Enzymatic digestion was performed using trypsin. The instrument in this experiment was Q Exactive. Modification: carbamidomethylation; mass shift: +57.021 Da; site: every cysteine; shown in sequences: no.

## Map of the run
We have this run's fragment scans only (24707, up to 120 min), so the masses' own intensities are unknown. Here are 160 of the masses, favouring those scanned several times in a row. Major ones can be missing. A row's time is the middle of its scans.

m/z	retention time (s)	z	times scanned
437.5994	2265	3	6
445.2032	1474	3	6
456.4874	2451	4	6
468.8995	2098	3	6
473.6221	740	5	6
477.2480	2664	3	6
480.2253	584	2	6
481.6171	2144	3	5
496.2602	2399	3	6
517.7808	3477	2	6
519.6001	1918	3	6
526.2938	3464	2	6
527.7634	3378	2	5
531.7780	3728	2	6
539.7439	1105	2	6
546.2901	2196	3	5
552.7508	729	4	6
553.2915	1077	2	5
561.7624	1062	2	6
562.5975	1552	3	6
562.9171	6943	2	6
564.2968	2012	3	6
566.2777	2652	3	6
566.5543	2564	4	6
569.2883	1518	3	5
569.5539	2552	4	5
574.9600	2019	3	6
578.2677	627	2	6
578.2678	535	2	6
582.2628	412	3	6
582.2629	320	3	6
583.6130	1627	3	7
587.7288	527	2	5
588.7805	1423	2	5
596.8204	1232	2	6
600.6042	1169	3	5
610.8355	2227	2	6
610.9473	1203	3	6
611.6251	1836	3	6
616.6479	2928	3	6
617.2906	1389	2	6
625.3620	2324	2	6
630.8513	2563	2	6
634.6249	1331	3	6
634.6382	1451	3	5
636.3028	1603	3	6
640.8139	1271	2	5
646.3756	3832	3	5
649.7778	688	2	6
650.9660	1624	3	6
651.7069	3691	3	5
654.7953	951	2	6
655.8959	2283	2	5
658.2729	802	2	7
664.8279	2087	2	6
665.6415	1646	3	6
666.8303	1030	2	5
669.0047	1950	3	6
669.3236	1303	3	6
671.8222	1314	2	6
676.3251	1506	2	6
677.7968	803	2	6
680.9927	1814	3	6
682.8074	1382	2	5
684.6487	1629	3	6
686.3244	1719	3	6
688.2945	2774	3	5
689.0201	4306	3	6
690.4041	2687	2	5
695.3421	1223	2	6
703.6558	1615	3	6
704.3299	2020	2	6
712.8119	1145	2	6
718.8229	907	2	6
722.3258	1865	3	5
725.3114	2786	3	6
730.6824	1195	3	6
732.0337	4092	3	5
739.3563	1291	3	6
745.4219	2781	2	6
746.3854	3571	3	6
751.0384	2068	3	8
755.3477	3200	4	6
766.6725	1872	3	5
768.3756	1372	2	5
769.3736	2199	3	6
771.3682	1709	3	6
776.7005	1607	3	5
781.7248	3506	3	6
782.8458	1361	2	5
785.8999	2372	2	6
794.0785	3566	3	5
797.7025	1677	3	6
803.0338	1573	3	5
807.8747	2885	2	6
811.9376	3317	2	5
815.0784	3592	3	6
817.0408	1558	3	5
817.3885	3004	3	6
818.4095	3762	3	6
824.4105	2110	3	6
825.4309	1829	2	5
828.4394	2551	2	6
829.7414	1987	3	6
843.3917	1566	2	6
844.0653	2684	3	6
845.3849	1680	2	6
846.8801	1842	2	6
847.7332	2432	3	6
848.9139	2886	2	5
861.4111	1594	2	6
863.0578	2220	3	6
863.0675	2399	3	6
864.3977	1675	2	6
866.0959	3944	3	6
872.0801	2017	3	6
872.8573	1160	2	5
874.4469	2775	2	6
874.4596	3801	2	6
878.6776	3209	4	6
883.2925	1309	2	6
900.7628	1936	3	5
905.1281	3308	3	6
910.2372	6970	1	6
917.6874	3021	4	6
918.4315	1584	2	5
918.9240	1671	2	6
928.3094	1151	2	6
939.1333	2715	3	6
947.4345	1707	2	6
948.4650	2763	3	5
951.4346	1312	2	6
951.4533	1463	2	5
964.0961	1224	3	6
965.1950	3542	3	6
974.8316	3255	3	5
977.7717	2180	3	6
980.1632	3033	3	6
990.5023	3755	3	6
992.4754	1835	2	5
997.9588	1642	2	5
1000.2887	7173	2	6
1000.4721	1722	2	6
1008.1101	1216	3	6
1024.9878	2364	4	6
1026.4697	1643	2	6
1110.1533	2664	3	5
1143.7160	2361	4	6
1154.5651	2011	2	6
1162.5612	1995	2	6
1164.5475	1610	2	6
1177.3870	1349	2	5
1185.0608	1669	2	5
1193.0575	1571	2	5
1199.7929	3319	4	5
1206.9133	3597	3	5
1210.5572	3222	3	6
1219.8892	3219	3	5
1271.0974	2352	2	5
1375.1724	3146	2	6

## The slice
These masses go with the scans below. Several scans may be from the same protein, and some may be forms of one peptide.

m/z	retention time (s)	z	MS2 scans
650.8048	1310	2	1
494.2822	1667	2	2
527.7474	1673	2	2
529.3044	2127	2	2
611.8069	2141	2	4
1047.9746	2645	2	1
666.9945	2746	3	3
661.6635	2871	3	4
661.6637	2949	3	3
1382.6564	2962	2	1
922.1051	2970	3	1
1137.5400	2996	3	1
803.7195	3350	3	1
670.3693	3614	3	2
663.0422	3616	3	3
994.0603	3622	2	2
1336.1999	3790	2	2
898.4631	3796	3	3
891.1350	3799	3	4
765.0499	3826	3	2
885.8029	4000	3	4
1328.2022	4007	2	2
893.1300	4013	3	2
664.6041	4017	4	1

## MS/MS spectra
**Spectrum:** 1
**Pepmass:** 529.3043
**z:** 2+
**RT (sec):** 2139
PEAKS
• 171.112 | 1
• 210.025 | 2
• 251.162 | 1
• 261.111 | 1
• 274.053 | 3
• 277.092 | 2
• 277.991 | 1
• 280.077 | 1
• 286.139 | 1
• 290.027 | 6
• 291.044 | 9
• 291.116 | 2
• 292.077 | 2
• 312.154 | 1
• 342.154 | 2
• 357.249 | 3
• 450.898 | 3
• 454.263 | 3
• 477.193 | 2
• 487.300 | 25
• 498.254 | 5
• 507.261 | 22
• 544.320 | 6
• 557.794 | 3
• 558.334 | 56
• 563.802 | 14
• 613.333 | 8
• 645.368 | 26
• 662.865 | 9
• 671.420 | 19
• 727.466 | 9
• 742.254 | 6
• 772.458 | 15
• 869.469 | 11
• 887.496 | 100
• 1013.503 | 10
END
Fragment ions:
171.11,b2+
286.14,b3+
487.30,y5+
558.33,y6+
671.42,y7+
772.46,y8+
869.47,y9-H2O+
887.50,y9+
Call: AVDTLAGIAAR
How sure: 99%

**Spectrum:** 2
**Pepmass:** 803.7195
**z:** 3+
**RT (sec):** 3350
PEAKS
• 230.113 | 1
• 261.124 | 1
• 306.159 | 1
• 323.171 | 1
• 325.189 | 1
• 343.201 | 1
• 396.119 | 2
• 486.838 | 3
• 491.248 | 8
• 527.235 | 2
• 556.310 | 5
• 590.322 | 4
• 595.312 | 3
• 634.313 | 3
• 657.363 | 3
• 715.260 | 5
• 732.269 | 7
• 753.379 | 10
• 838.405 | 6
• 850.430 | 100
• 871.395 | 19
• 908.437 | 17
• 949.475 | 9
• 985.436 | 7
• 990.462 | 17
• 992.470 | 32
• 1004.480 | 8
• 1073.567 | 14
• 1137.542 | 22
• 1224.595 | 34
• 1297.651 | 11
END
Fragment ions:
261.12,PY internal
343.20,GLAT internal
491.25,y5+
590.32,y6+
732.27,b6+
753.38,y7+
850.43,y8+
1224.60,y11+
Call: EECANQLVGLATCLPYVSGEAK
How sure: 90%

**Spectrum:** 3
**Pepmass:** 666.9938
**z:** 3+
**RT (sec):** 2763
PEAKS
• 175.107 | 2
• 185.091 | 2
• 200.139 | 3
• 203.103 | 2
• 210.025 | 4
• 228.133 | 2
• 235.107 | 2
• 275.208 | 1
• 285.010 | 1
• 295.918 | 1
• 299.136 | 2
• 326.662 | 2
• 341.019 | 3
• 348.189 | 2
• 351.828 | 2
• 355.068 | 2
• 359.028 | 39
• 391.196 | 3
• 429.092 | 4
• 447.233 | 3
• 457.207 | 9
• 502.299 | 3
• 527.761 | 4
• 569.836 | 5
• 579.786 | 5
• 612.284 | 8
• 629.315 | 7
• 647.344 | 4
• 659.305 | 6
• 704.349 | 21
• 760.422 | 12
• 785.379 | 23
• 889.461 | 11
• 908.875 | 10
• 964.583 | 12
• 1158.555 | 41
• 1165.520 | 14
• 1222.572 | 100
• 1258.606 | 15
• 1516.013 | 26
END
Fragment ions:
175.11,a2+
185.09,b2-H2O+
200.14,NL-CO internal
203.10,b2+
228.13,NL internal
235.11,YA internal
275.21,y2+
299.14,b3-H2O+
391.20,NLY internal
629.32,y5-H2O+
647.34,y5+
760.42,y6+
785.38,y13++
889.46,y7+
1165.52,y9+
1222.57,y10+
Call: TTNLYAIGEM[+15.9949]EIEENKK
How sure: 99%

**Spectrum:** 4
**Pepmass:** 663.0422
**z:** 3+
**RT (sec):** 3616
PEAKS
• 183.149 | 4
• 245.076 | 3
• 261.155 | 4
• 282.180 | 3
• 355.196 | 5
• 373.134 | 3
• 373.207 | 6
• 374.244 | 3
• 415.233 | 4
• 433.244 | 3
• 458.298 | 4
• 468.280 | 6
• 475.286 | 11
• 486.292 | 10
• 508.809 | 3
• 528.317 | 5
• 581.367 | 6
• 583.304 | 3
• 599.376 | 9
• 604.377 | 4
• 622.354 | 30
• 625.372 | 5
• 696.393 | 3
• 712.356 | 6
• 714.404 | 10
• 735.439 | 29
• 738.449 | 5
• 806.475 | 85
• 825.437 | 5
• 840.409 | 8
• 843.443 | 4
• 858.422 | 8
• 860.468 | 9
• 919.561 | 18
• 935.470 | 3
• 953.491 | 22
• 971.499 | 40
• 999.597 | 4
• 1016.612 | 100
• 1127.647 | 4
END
Fragment ions:
245.08,DE internal
261.16,y2+
282.18,PIA internal
355.20,b4-H2O+
373.13,DEQ internal
373.21,b4+
433.24,AIFT internal
458.30,a5+
468.28,b5-H2O+
475.29,y4+
486.29,b5+
508.81,y9++
581.37,b6-H2O+
599.38,b6+
622.35,y5+
696.39,b7-H2O+
714.40,b7+
735.44,y6+
806.48,y7+
825.44,b8-H2O+
843.44,b8+
919.56,y8+
953.49,b9-H2O+
971.50,b9+
1016.61,y9+
1127.65,y10-NH3+
Call: ITGTLIDEQPIAIFTINK
How sure: 99%

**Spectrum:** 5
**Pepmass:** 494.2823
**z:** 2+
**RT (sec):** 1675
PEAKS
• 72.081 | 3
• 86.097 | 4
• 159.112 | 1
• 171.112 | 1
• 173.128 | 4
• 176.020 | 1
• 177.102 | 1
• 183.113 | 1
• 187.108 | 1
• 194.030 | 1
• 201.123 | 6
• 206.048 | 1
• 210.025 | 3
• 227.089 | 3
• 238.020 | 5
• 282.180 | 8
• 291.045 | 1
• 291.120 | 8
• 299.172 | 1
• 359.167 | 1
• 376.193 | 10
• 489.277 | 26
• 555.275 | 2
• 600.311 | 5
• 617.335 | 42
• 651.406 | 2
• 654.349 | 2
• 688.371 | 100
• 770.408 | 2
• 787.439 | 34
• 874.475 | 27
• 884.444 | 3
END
Fragment ions:
72.08,immonium V
86.10,immonium L/I
159.11,SV-CO internal
171.11,VA internal
173.13,a2+
183.11,b2-H2O+
187.11,SV internal
201.12,b2+
282.18,b3-H2O+
299.17,VAQ internal
359.17,y3-NH3+
376.19,y3+
489.28,y4+
600.31,y5-NH3+
617.34,y5+
688.37,y6+
770.41,y7-NH3+
787.44,y7+
874.48,y8+
Call: LSVAQINSR
How sure: 99%

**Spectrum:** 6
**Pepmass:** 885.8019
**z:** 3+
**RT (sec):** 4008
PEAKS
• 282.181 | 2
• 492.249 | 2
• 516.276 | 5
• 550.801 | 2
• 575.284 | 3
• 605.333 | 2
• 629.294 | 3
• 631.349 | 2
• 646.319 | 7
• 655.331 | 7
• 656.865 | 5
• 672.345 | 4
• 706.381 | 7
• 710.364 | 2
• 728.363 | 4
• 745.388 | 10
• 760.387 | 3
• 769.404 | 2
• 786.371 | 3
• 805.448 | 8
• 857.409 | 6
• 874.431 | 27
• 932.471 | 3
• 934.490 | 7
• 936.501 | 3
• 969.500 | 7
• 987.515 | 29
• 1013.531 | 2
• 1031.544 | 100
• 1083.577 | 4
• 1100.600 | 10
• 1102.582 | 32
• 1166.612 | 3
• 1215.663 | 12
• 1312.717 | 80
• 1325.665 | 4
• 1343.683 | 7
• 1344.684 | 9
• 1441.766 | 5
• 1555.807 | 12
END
Fragment ions:
282.18,PLA internal
492.25,y4+
516.28,y9++
575.28,b5+
605.33,y5+
629.29,b6-NH3+
631.35,PSLYAV internal
646.32,b6+
655.33,PEVTLD internal
656.87,y12++
706.38,y6+
728.36,b7-NH3+
745.39,b7+
769.40,y14-H2O++
805.45,y7+
857.41,b8-NH3+
874.43,b8+
934.49,y8+
969.50,b9-H2O+
987.52,b9+
1013.53,y9-H2O+
1031.54,y9+
1083.58,b10-NH3+
1100.60,b10+
1102.58,y10+
1215.66,y11+
1312.72,y12+
1325.67,b12-H2O+
1343.68,b12+
1344.68,b12+ isotope
1441.77,y13+
1555.81,y14+
Call: NPSLYAVELINEPLAPEVTLDMVK
How sure: 99%

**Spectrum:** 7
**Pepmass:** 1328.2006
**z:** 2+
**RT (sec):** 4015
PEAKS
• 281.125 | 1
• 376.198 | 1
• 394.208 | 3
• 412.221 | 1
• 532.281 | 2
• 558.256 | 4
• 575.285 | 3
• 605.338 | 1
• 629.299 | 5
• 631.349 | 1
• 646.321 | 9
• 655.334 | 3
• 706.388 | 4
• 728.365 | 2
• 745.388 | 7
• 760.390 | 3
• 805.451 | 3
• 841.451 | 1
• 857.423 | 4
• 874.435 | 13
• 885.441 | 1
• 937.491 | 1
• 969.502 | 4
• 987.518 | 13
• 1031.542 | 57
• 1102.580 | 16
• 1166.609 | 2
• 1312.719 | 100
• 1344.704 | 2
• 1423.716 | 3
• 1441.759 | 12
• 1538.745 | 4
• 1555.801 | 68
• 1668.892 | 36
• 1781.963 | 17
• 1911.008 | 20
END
The same neutral mass as scan 6, in a different charge state and at about the same time. Shared peaks include scan 6's y5+, y6+, y7+, y9+, y10+, y12+, y13+ and y14+.
Fragment ions:
281.13,b3-H2O+
394.21,b4-H2O+
412.22,b4+
532.28,PSLYA internal
558.26,b5-NH3+
575.29,b5+
605.34,y5+
629.30,b6-NH3+
631.35,PSLYAV internal
646.32,b6+
655.33,PEVTLD internal
706.39,y6+
728.37,b7-NH3+
745.39,b7+
805.45,y7+
874.44,b8+
969.50,b9-H2O+
987.52,b9+
1031.54,y9+
1102.58,y10+
1312.72,y12+
1423.72,b13-NH3+
1441.76,y13+
1555.80,y14+
1668.89,y15+
1781.96,y16+
1911.01,y17+
Call: NPSLYAVELINEPLAPEVTLDMVK
How sure: 99%

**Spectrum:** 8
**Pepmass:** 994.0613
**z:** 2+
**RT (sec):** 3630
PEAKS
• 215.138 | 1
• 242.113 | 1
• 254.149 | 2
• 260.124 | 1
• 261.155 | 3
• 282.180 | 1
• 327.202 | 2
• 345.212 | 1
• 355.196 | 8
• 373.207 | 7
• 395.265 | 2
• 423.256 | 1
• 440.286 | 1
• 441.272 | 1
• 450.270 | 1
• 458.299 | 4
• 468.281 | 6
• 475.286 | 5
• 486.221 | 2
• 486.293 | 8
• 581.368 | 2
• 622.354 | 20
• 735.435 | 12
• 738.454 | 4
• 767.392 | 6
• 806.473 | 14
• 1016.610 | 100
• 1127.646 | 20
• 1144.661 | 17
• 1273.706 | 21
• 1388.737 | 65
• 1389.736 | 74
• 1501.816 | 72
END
The same neutral mass as scan 4, in a different charge state and at about the same time. The peaks in common include scan 4's b4+, b5+, y2+, y4+, y5+, y6+, y7+ and y9+.
Fragment ions:
215.14,b2+
242.11,TGT-H2O internal
254.15,b3-H2O+
260.12,TGT internal
261.16,y2+
282.18,PIA internal
345.21,a4+
355.20,b4-H2O+
373.21,b4+
395.27,PIAI internal
458.30,a5+
468.28,b5-H2O+
475.29,y4+
486.22,IDEQ internal
486.29,b5+
581.37,b6-H2O+
622.35,y5+
735.44,y6+
806.47,y7+
1016.61,y9+
1127.65,y10-NH3+
1144.66,y10+
1273.71,y11+
1388.74,y12+
1389.74,y12+ isotope
1501.82,y13+
Call: ITGTLIDEQPIAIFTINK
How sure: 99%

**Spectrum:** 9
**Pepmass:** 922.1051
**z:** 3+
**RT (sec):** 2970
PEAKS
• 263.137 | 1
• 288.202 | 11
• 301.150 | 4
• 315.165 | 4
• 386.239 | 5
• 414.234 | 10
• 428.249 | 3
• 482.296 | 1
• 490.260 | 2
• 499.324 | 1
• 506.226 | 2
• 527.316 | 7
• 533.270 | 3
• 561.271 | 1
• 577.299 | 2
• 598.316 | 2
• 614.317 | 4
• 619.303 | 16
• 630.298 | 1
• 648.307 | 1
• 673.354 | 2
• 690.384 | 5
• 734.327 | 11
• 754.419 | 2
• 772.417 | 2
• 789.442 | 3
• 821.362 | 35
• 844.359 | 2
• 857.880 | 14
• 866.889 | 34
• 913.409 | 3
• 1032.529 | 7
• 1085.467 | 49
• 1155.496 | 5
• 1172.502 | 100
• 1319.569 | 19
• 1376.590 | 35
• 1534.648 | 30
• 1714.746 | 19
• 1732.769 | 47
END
Fragment ions:
263.14,YV internal
288.20,y2+
301.15,b3+
315.17,SNL internal
386.24,a4+
414.23,b4+
428.25,SNLI internal
490.26,y4+
499.32,a5+
506.23,YVDQ internal
527.32,b5+
619.30,y5+
673.35,b6-NH3+
690.38,b6+
734.33,y6+
772.42,b7-NH3+
789.44,b7+
821.36,y7+
857.88,y16-H2O++
866.89,y16++
1032.53,b9+
1085.47,y9+
1172.50,y10+
1319.57,y11+
1376.59,y12+
1534.65,y14+
1714.75,y16-H2O+
1732.77,y16+
Call: VSNLIYVDQPTGTGFSYTSDESDIR
How sure: 99%

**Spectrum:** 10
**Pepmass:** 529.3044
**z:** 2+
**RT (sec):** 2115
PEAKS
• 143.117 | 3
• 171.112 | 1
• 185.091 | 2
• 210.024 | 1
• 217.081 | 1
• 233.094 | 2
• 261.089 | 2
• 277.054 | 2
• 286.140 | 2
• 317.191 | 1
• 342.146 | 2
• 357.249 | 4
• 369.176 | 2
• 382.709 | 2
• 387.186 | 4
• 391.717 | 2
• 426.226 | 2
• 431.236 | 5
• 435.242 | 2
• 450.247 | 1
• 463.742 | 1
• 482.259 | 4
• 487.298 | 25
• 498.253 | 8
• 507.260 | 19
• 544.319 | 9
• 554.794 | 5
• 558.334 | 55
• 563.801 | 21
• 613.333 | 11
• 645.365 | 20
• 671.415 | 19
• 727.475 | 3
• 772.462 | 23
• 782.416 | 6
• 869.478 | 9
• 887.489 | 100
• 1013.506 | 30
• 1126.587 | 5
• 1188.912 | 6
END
Same precursor as scan 1 and at about the same time. Recurring here: that scan's b2+, b3+, y5+, y6+, y7+, y8+ and y9+.
Fragment ions:
143.12,a2+
171.11,b2+
217.08,DT internal
286.14,b3+
317.19,y3+
369.18,b4-H2O+
387.19,b4+
435.24,y9-H2O++
482.26,b5-H2O+
487.30,y5+
558.33,y6+
671.42,y7+
772.46,y8+
869.48,y9-H2O+
887.49,y9+
Call: AVDTLAGIAAR
How sure: 99%

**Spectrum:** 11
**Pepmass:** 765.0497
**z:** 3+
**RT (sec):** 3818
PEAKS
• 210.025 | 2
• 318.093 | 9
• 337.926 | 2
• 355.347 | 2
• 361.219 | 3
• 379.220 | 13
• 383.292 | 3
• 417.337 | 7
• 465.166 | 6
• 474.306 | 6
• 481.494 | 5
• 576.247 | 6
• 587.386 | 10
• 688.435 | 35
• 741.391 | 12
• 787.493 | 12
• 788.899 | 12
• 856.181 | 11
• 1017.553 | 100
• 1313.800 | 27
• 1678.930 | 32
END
Fragment ions:
318.09,b3+
361.22,y3+
465.17,b4+
474.31,y4+
587.39,y5+
688.44,y6+
787.49,y7+
1017.55,y9+
Call: SDDFVSLCGPVVDDVTLLSVR
How sure: 90%

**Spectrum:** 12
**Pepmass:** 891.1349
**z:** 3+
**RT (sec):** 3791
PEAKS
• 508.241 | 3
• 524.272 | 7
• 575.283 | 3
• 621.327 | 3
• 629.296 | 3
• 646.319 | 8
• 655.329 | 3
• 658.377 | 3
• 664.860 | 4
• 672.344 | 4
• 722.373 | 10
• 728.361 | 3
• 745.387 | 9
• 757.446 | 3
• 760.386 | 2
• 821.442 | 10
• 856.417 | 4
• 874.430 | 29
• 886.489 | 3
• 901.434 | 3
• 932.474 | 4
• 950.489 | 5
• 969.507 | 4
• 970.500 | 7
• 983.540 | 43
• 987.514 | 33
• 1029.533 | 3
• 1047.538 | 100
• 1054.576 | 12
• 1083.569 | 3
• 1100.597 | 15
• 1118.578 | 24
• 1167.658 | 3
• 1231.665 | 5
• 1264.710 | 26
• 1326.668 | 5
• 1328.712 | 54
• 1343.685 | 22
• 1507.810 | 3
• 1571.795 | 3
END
Compared with scan 7, this peptide measures about 16.00 Da heavier. The peaks in common include that scan's b5+, b6+, b7+, b8+ and b9+. Shifted by that mass: that scan's y5+ to 621.33, y6+ to 722.37, y7+ to 821.44, y9+ to 1047.54, y10+ to 1118.58.
Fragment ions:
508.24,y4+
524.27,y9++
575.28,b5+
621.33,y5+
629.30,b6-NH3+
646.32,b6+
655.33,PEVTLD internal
658.38,y6-CH4SO+
664.86,y12++
722.37,y6+
728.36,b7-NH3+
745.39,b7+
757.45,y7-CH4SO+
821.44,y7+
856.42,b8-H2O+
874.43,b8+
886.49,y8-CH4SO+
932.47,y8-H2O+
950.49,y8+
969.51,b9-H2O+
983.54,y9-CH4SO+
987.51,b9+
1029.53,y9-H2O+
1047.54,y9+
1054.58,y10-CH4SO+
1083.57,b10-NH3+
1100.60,b10+
1118.58,y10+
1167.66,y11-CH4SO+
1231.67,y11+
1264.71,y12-CH4SO+
1326.67,b12-NH3+
1328.71,y12+
1343.69,b12+
1571.80,y14+
Call: NPSLYAVELINEPLAPEVTLDM[+15.9949]VK
How sure: 99%

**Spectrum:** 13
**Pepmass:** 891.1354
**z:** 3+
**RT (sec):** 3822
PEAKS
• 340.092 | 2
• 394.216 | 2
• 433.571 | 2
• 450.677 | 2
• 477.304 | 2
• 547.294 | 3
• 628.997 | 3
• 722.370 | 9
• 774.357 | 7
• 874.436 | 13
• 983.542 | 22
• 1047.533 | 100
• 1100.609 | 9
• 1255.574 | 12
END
The same precursor as scan 12. The peaks in common include scan 12's b8+, b10+, y6+ and y9+.
Fragment ions:
394.22,b4-H2O+
722.37,y6+
874.44,b8+
983.54,y9-CH4SO+
1047.53,y9+
1100.61,b10+
Call: NPSLYAVELINEPLAPEVTLDM[+15.9949]VK
How sure: 60%
Other contenders: something else (confidence 40%)

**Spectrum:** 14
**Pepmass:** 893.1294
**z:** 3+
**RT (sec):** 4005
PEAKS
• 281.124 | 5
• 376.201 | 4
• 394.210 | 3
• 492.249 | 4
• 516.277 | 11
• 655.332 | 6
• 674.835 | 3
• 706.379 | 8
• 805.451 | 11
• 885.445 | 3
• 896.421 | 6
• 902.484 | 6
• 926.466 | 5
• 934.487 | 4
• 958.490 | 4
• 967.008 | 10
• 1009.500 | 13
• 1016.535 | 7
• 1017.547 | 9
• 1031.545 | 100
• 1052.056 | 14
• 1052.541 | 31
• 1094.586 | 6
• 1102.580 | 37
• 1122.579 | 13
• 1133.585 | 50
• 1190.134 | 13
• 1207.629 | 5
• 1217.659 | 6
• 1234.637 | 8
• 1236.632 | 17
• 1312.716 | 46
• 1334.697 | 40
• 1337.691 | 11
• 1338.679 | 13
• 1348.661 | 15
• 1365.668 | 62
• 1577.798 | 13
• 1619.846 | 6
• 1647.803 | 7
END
Compared with scan 7, this peptide measures about 21.98 Da heavier. Recurring here: that scan's y6+, y7+, y9+, y10+ and y12+. Shifted by that mass: that scan's b8+ to 896.42, b9+ to 1009.50.
Fragment ions:
281.12,b3-H2O+
394.21,b4-H2O+
492.25,y4+
516.28,y9++
655.33,PEVTLD internal
706.38,y6+
805.45,y7+
896.42,b8+
934.49,y8+
958.49,y17-NH3++
967.01,y17++
1009.50,b9+
1016.54,y18++
1031.55,y9+
1052.06,y19++
1094.59,a10+
1102.58,y10+
1122.58,b10+
1133.59,y20++
1190.13,y21++
1236.63,b11+
1312.72,y12+
1365.67,b12+
Call: NPSLYAVELINEPLAPEVTLDMVK, carrying a sodium ion in place of a proton (+21.982 Da) at an undetermined site
How sure: 90%

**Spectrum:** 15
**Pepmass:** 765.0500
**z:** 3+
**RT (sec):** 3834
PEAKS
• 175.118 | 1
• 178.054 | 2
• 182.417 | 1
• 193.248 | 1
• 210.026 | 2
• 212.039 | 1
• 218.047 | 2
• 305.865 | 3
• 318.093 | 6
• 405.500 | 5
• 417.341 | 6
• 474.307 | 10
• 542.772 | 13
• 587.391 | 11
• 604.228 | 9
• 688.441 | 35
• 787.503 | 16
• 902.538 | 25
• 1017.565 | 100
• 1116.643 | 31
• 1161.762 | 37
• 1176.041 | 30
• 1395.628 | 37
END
Same precursor as scan 11 and at about the same time. Recurring here: scan 11's b3+, y4+, y5+, y6+, y7+ and y9+.
Fragment ions:
175.12,y1+
318.09,b3+
474.31,y4+
587.39,y5+
688.44,y6+
787.50,y7+
902.54,y8+
1017.57,y9+
1116.64,y10+
Call: SDDFVSLCGPVVDDVTLLSVR
How sure: 90%

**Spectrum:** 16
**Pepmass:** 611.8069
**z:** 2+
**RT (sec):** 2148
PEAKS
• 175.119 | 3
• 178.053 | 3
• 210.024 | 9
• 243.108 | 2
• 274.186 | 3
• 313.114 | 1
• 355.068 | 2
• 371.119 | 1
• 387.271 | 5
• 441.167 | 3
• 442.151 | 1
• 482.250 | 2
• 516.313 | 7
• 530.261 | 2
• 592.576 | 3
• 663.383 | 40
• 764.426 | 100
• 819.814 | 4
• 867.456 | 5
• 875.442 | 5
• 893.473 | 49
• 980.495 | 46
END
Fragment ions:
175.12,y1+
243.11,b3+
274.19,y2+
313.11,b4-NH3+
387.27,y3+
441.17,b5-H2O+
442.15,b5-NH3+
482.25,y8-NH3++
516.31,y4+
663.38,y5+
764.43,y6+
893.47,y7+
980.50,y8+
Call: AGNSETFEIVR
How sure: 99%

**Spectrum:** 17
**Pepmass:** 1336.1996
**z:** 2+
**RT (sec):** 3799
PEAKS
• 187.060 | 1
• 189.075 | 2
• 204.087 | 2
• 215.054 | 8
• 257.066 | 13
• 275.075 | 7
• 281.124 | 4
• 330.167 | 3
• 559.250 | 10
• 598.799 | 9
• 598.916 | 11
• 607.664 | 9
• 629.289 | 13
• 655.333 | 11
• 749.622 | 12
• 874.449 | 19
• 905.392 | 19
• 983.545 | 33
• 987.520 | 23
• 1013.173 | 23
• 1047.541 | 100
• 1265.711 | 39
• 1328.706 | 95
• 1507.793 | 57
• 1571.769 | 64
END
The same neutral mass as scan 12, in a different charge state and at about the same time. The peaks in common include that scan's b9+, y9+, y12+ and y14+.
Fragment ions:
281.12,b3-H2O+
330.17,EVT internal
629.29,b6-NH3+
655.33,PEVTLD internal
983.55,y9-CH4SO+
987.52,b9+
1047.54,y9+
1328.71,y12+
1507.79,y14-CH4SO+
1571.77,y14+
Call: NPSLYAVELINEPLAPEVTLDM[+15.9949]VK
How sure: 60%
Other contenders: something else (confidence 40%)

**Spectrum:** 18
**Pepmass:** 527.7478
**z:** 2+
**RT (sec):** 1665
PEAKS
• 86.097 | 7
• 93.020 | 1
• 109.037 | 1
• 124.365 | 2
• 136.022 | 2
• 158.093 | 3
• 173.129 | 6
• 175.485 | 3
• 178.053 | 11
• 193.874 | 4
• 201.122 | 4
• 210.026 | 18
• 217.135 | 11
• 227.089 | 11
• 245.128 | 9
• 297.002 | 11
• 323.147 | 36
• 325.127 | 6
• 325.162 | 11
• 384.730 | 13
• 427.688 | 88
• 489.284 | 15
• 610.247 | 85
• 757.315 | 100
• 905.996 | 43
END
Fragment ions:
86.10,immonium L/I
173.13,a2+
201.12,b2+
217.14,PF-CO internal
245.13,PF internal
427.69,y7++
610.25,y5+
757.32,y6+
Call: ISPFTDCSK
How sure: 85%
Other contenders: something else (confidence 15%)

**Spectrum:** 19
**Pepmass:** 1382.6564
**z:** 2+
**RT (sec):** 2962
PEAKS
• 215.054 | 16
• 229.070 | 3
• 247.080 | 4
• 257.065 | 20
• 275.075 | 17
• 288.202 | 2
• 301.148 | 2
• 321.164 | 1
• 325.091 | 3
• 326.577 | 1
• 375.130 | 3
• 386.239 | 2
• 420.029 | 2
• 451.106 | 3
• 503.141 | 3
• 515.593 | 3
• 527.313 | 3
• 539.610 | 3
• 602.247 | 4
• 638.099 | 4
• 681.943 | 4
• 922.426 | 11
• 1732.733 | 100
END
The same neutral mass as scan 9, in a different charge state and at about the same time. The peaks in common include scan 9's b3+, b5+, y2+ and y16+.
Fragment ions:
288.20,y2+
301.15,b3+
527.31,b5+
922.43,y8+
1732.73,y16+
Call: VSNLIYVDQPTGTGFSYTSDESDIR
How sure: 60%
Other contenders: something else (confidence 40%)

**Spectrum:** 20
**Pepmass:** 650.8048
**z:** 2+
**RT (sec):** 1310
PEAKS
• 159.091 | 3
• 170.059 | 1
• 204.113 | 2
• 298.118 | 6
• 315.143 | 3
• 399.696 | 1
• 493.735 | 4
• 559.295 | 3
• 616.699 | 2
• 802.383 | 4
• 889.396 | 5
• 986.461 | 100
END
Fragment ions:
159.09,immonium W
298.12,b2-NH3+
315.14,b2+
493.74,y10++
559.30,y5+
802.38,y8+
889.40,y9+
986.46,y10+
Call: WQPSGADQAANR
How sure: 90%

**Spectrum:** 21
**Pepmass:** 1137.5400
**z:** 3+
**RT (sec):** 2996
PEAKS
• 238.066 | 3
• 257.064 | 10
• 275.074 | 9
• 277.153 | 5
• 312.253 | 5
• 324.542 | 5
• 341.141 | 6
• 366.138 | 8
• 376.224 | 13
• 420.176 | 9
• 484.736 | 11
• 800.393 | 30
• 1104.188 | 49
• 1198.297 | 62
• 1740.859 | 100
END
Fragment ions: no ion series assigned
Call: none found

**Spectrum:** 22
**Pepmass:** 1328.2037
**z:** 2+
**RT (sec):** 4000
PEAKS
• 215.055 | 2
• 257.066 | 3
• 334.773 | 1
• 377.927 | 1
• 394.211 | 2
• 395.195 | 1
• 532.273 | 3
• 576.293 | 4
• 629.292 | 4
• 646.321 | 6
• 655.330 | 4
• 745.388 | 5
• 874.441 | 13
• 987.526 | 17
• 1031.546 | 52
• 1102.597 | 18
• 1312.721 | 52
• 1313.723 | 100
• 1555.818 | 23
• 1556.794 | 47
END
Same precursor as scan 7 and at about the same time. Recurring here: scan 7's b6+, b7+, b8+, b9+, y9+, y10+, y12+ and y14+.
Fragment ions:
394.21,b4-H2O+
395.20,b4-NH3+
629.29,b6-NH3+
646.32,b6+
655.33,PEVTLD internal
745.39,b7+
874.44,b8+
987.53,b9+
1031.55,y9+
1102.60,y10+
1312.72,y12+
1555.82,y14+
Call: NPSLYAVELINEPLAPEVTLDMVK
How sure: 90%

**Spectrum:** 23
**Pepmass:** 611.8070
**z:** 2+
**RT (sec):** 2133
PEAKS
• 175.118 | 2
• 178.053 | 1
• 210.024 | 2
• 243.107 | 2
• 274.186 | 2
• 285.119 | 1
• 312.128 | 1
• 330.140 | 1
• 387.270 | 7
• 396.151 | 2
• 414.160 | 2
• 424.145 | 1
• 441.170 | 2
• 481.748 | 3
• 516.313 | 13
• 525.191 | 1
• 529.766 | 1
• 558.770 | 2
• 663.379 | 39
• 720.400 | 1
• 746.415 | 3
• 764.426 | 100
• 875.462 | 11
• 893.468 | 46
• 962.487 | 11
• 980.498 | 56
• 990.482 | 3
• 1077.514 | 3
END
The same precursor as scan 16 and at about the same time. Recurring here: that scan's y1+, y2+, y3+, y4+, y5+, y6+, y7+ and y8+.
Fragment ions:
175.12,y1+
243.11,b3+
274.19,y2+
312.13,b4-H2O+
330.14,b4+
387.27,y3+
441.17,b5-H2O+
481.75,y8-H2O++
516.31,y4+
663.38,y5+
746.42,y6-H2O+
764.43,y6+
875.46,y7-H2O+
893.47,y7+
962.49,y8-H2O+
980.50,y8+
1077.51,y9-NH3+
Call: AGNSETFEIVR
How sure: 99%

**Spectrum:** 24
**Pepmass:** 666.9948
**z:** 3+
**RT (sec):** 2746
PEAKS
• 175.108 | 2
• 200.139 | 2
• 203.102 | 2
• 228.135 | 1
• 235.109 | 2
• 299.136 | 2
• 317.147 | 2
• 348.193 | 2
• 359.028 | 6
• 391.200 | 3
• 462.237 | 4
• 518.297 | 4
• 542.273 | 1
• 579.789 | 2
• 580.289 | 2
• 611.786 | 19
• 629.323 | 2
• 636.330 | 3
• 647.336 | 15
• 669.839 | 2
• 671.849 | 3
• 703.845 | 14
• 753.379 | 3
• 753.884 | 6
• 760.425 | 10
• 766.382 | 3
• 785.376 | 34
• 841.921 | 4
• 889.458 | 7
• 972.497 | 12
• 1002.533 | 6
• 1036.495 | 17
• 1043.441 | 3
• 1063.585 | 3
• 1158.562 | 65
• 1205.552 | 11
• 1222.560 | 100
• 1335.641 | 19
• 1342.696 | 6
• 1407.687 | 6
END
The same precursor as scan 3 and at about the same time. The peaks in common include that scan's b2+, y5+, y6+, y7+, y10+ and y13++.
Fragment ions:
175.11,a2+
200.14,NL-CO internal
203.10,b2+
228.14,NL internal
235.11,YA internal
299.14,b3-H2O+
317.15,b3+
348.19,LYA internal
391.20,NLY internal
462.24,NLYA internal
518.30,y4+
579.79,y10-CH4SO++
611.79,y10++
629.32,y5-H2O+
647.34,y5+
671.85,y12-CH4SO++
703.85,y12++
753.38,y13-CH4SO++
760.43,y6+
785.38,y13++
841.92,y14++
889.46,y7+
972.50,y8-CH4SO+
1036.50,y8+
1158.56,y10-CH4SO+
1205.55,y10-NH3+
1222.56,y10+
1335.64,y11+
Call: TTNLYAIGEM[+15.9949]EIEENKK
How sure: 99%

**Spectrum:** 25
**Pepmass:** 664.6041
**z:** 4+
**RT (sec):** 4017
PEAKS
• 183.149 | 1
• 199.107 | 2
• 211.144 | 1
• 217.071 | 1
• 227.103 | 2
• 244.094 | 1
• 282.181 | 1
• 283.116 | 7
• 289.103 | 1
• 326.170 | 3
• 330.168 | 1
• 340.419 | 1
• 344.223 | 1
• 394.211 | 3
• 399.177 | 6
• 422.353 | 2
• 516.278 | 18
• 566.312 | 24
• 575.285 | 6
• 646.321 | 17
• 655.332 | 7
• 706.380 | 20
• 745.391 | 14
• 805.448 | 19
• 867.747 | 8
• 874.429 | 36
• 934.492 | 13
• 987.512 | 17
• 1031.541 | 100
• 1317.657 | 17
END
The same neutral mass as scan 7, at another charge and at about the same time. Recurring here: scan 7's b5+, b6+, b7+, b8+, b9+, y6+, y7+ and y9+.
Fragment ions:
183.15,PL-CO internal
199.11,EP-CO internal
211.14,PL internal
227.10,EP internal
244.09,NE internal
282.18,PLA internal
326.17,PEV internal
330.17,EVT internal
394.21,b4-H2O+
516.28,y9++
575.29,b5+
646.32,b6+
655.33,PEVTLD internal
706.38,y6+
745.39,b7+
805.45,y7+
874.43,b8+
934.49,y8+
987.51,b9+
1031.54,y9+
Call: NPSLYAVELINEPLAPEVTLDMVK
How sure: 90%

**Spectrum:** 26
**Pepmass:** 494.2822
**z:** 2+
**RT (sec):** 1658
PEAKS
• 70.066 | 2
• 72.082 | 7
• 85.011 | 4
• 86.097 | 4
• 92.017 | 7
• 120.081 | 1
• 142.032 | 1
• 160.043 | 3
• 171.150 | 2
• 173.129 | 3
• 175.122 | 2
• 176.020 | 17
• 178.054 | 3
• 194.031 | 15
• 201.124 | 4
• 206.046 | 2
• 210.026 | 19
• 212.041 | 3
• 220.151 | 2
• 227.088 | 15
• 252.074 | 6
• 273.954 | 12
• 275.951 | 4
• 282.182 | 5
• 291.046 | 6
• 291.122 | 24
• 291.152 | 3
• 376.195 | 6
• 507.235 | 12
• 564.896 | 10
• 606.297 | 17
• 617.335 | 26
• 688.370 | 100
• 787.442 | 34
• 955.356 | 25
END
The same precursor as scan 5 and at about the same time. The peaks in common include that scan's b2+, y3+, y5+, y6+ and y7+.
Fragment ions:
72.08,immonium V
86.10,immonium L/I
173.13,a2+
175.12,y1+
201.12,b2+
282.18,b3-H2O+
376.20,y3+
617.34,y5+
688.37,y6+
787.44,y7+
Call: LSVAQINSR
How sure: 98%

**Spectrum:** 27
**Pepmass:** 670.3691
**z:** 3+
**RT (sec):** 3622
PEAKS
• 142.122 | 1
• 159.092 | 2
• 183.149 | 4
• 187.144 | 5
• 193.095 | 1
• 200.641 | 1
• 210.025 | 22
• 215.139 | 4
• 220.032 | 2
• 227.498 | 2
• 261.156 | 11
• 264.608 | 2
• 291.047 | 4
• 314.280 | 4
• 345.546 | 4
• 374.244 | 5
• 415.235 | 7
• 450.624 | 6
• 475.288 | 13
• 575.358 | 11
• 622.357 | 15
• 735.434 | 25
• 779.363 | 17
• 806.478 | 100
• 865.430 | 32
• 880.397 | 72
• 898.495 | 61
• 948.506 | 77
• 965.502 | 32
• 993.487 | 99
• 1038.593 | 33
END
Relative to scan 8, the neutral mass is about 21.98 Da heavier. The peaks in common include scan 8's b2+, y2+, y4+, y5+, y6+ and y7+.
Fragment ions:
187.14,a2+
215.14,b2+
261.16,y2+
374.24,y3+
475.29,y4+
622.36,y5+
735.43,y6+
806.48,y7+
865.43,b8+
948.51,y17++
993.49,b9+
Call: ITGTLIDEQPIAIFTINK with a sodium ion in place of a proton (+21.982 Da); the site is not settled
How sure: 90%

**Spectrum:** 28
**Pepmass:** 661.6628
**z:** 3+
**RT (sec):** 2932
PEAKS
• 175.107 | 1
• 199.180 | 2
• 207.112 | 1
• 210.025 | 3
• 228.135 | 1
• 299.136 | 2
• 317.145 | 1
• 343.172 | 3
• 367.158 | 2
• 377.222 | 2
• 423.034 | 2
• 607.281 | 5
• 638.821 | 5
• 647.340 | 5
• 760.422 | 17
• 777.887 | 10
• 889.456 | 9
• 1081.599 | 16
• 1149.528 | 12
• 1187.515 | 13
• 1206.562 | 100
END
Against scan 3, the neutral mass is about 15.99 Da lighter. Recurring here: scan 3's y5+, y6+ and y7+. Shifted by that mass: that scan's y9+ to 1149.53, y10+ to 1206.56.
Fragment ions:
175.11,a2+
228.14,NL internal
299.14,b3-H2O+
317.15,b3+
647.34,y5+
760.42,y6+
889.46,y7+
1149.53,y9+
1206.56,y10+
Call: TTNLYAIGEMEIEENKK
How sure: 90%

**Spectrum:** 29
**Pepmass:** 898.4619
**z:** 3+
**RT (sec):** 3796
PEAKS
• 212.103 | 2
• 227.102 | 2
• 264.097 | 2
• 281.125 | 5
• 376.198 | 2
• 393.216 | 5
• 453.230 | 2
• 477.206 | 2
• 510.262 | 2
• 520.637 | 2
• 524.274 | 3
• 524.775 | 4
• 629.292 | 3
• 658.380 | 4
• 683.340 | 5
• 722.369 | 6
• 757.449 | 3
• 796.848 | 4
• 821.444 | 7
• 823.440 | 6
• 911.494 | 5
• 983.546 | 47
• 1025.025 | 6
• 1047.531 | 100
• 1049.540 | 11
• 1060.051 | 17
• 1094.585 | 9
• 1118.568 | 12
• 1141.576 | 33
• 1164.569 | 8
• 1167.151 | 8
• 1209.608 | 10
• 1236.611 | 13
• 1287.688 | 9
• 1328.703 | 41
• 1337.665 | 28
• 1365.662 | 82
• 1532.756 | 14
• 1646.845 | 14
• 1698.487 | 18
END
Fragment ions:
212.10,b2+
227.10,EP internal
281.13,b3-H2O+
393.22,y3+
524.27,y9++
629.29,b6-NH3+
658.38,y6-CH4SO+
722.37,y6+
821.44,y7+
1047.53,y9+
1060.05,y19++
1118.57,y10+
1141.58,y20++
1236.61,b11+
1328.70,y12+
1337.67,a12+
1365.66,b12+
1646.85,b15+
Call: NPSLYAVELINEPLAPEVTLDM[+15.9949]VK with a sodium ion in place of a proton (+21.982 Da); the site is not settled
How sure: 40%
Other contenders: something else (confidence 60%)

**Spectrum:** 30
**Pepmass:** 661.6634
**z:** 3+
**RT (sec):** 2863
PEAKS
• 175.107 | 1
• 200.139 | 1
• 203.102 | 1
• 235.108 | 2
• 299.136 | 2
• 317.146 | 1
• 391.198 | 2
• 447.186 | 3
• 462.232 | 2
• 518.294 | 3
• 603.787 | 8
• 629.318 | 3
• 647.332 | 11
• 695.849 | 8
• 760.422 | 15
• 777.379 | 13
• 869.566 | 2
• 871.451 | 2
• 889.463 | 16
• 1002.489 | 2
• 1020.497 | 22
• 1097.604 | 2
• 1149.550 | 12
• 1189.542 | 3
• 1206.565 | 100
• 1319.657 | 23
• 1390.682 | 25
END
Same precursor as scan 28. Shared peaks include that scan's b3+, y5+, y6+, y7+, y9+ and y10+.
Fragment ions:
175.11,a2+
203.10,b2+
235.11,YA internal
299.14,b3-H2O+
317.15,b3+
391.20,NLY internal
462.23,NLYA internal
518.29,y4+
603.79,y10++
629.32,y5-H2O+
647.33,y5+
695.85,y12++
760.42,y6+
777.38,y13++
871.45,y7-H2O+
889.46,y7+
1002.49,y8-H2O+
1020.50,y8+
1149.55,y9+
1189.54,y10-NH3+
1206.57,y10+
1319.66,y11+
1390.68,y12+
Call: TTNLYAIGEMEIEENKK
How sure: 99%

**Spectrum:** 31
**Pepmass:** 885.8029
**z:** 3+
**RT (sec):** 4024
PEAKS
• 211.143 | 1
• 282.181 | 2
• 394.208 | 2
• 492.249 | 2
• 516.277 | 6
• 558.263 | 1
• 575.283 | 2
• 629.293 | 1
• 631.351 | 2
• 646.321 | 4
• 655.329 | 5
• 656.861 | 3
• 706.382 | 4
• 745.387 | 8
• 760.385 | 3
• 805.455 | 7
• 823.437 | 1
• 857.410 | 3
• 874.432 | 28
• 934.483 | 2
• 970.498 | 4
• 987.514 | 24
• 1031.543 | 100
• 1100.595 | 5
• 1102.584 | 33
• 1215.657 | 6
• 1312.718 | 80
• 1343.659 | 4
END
Same neutral mass as scan 7, in a different charge state and at about the same time. Shared peaks include scan 7's b7+, b8+, b9+, y6+, y7+, y9+, y10+ and y12+.
Fragment ions:
211.14,PL internal
282.18,PLA internal
394.21,b4-H2O+
492.25,y4+
516.28,y9++
558.26,b5-NH3+
575.28,b5+
629.29,b6-NH3+
646.32,b6+
655.33,PEVTLD internal
656.86,y12++
706.38,y6+
745.39,b7+
805.46,y7+
857.41,b8-NH3+
874.43,b8+
934.48,y8+
970.50,b9-NH3+
987.51,b9+
1031.54,y9+
1100.60,b10+
1102.58,y10+
1215.66,y11+
1312.72,y12+
Call: NPSLYAVELINEPLAPEVTLDMVK
How sure: 99%

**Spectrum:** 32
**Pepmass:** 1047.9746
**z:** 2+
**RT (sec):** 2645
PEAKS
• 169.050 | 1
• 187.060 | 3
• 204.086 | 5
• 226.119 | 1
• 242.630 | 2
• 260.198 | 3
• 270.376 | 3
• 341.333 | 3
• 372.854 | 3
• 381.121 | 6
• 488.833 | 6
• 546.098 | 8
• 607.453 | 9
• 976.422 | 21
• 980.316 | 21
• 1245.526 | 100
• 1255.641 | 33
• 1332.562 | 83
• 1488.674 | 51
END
Fragment ions:
381.12,b3+
976.42,y8+
1245.53,y11+
1332.56,y12+
1488.67,y14+
Call: YCGILGVSPGDNLDCGNQR
How sure: 90%

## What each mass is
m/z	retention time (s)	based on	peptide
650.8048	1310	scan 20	WQPSGADQAANR
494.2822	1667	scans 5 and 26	LSVAQINSR
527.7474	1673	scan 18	ISPFTDCSK
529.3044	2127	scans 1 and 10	AVDTLAGIAAR
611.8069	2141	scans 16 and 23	AGNSETFEIVR
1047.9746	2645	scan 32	YCGILGVSPGDNLDCGNQR
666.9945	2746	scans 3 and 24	TTNLYAIGEM[+15.9949]EIEENKK
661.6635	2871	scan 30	TTNLYAIGEMEIEENKK
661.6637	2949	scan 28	TTNLYAIGEMEIEENKK
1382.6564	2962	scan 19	VSNLIYVDQPTGTGFSYTSDESDIR (uncertain)
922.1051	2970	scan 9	VSNLIYVDQPTGTGFSYTSDESDIR
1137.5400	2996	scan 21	unlabelled
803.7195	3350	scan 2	EECANQLVGLATCLPYVSGEAK
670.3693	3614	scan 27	ITGTLIDEQPIAIFTINK with a sodium ion in place of a proton (+21.982 Da) (unlocalised)
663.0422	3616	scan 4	ITGTLIDEQPIAIFTINK
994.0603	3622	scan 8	ITGTLIDEQPIAIFTINK
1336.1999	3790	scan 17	NPSLYAVELINEPLAPEVTLDM[+15.9949]VK (uncertain)
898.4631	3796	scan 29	NPSLYAVELINEPLAPEVTLDM[+15.9949]VK and a sodium ion in place of a proton (+21.982 Da), position not fixed by the fragments (only a guess)
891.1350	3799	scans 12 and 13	NPSLYAVELINEPLAPEVTLDM[+15.9949]VK
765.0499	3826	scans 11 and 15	SDDFVSLCGPVVDDVTLLSVR
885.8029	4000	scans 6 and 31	NPSLYAVELINEPLAPEVTLDMVK
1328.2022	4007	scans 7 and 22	NPSLYAVELINEPLAPEVTLDMVK
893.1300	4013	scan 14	NPSLYAVELINEPLAPEVTLDMVK and a sodium ion in place of a proton (+21.982 Da), position not fixed by the fragments
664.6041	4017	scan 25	NPSLYAVELINEPLAPEVTLDMVK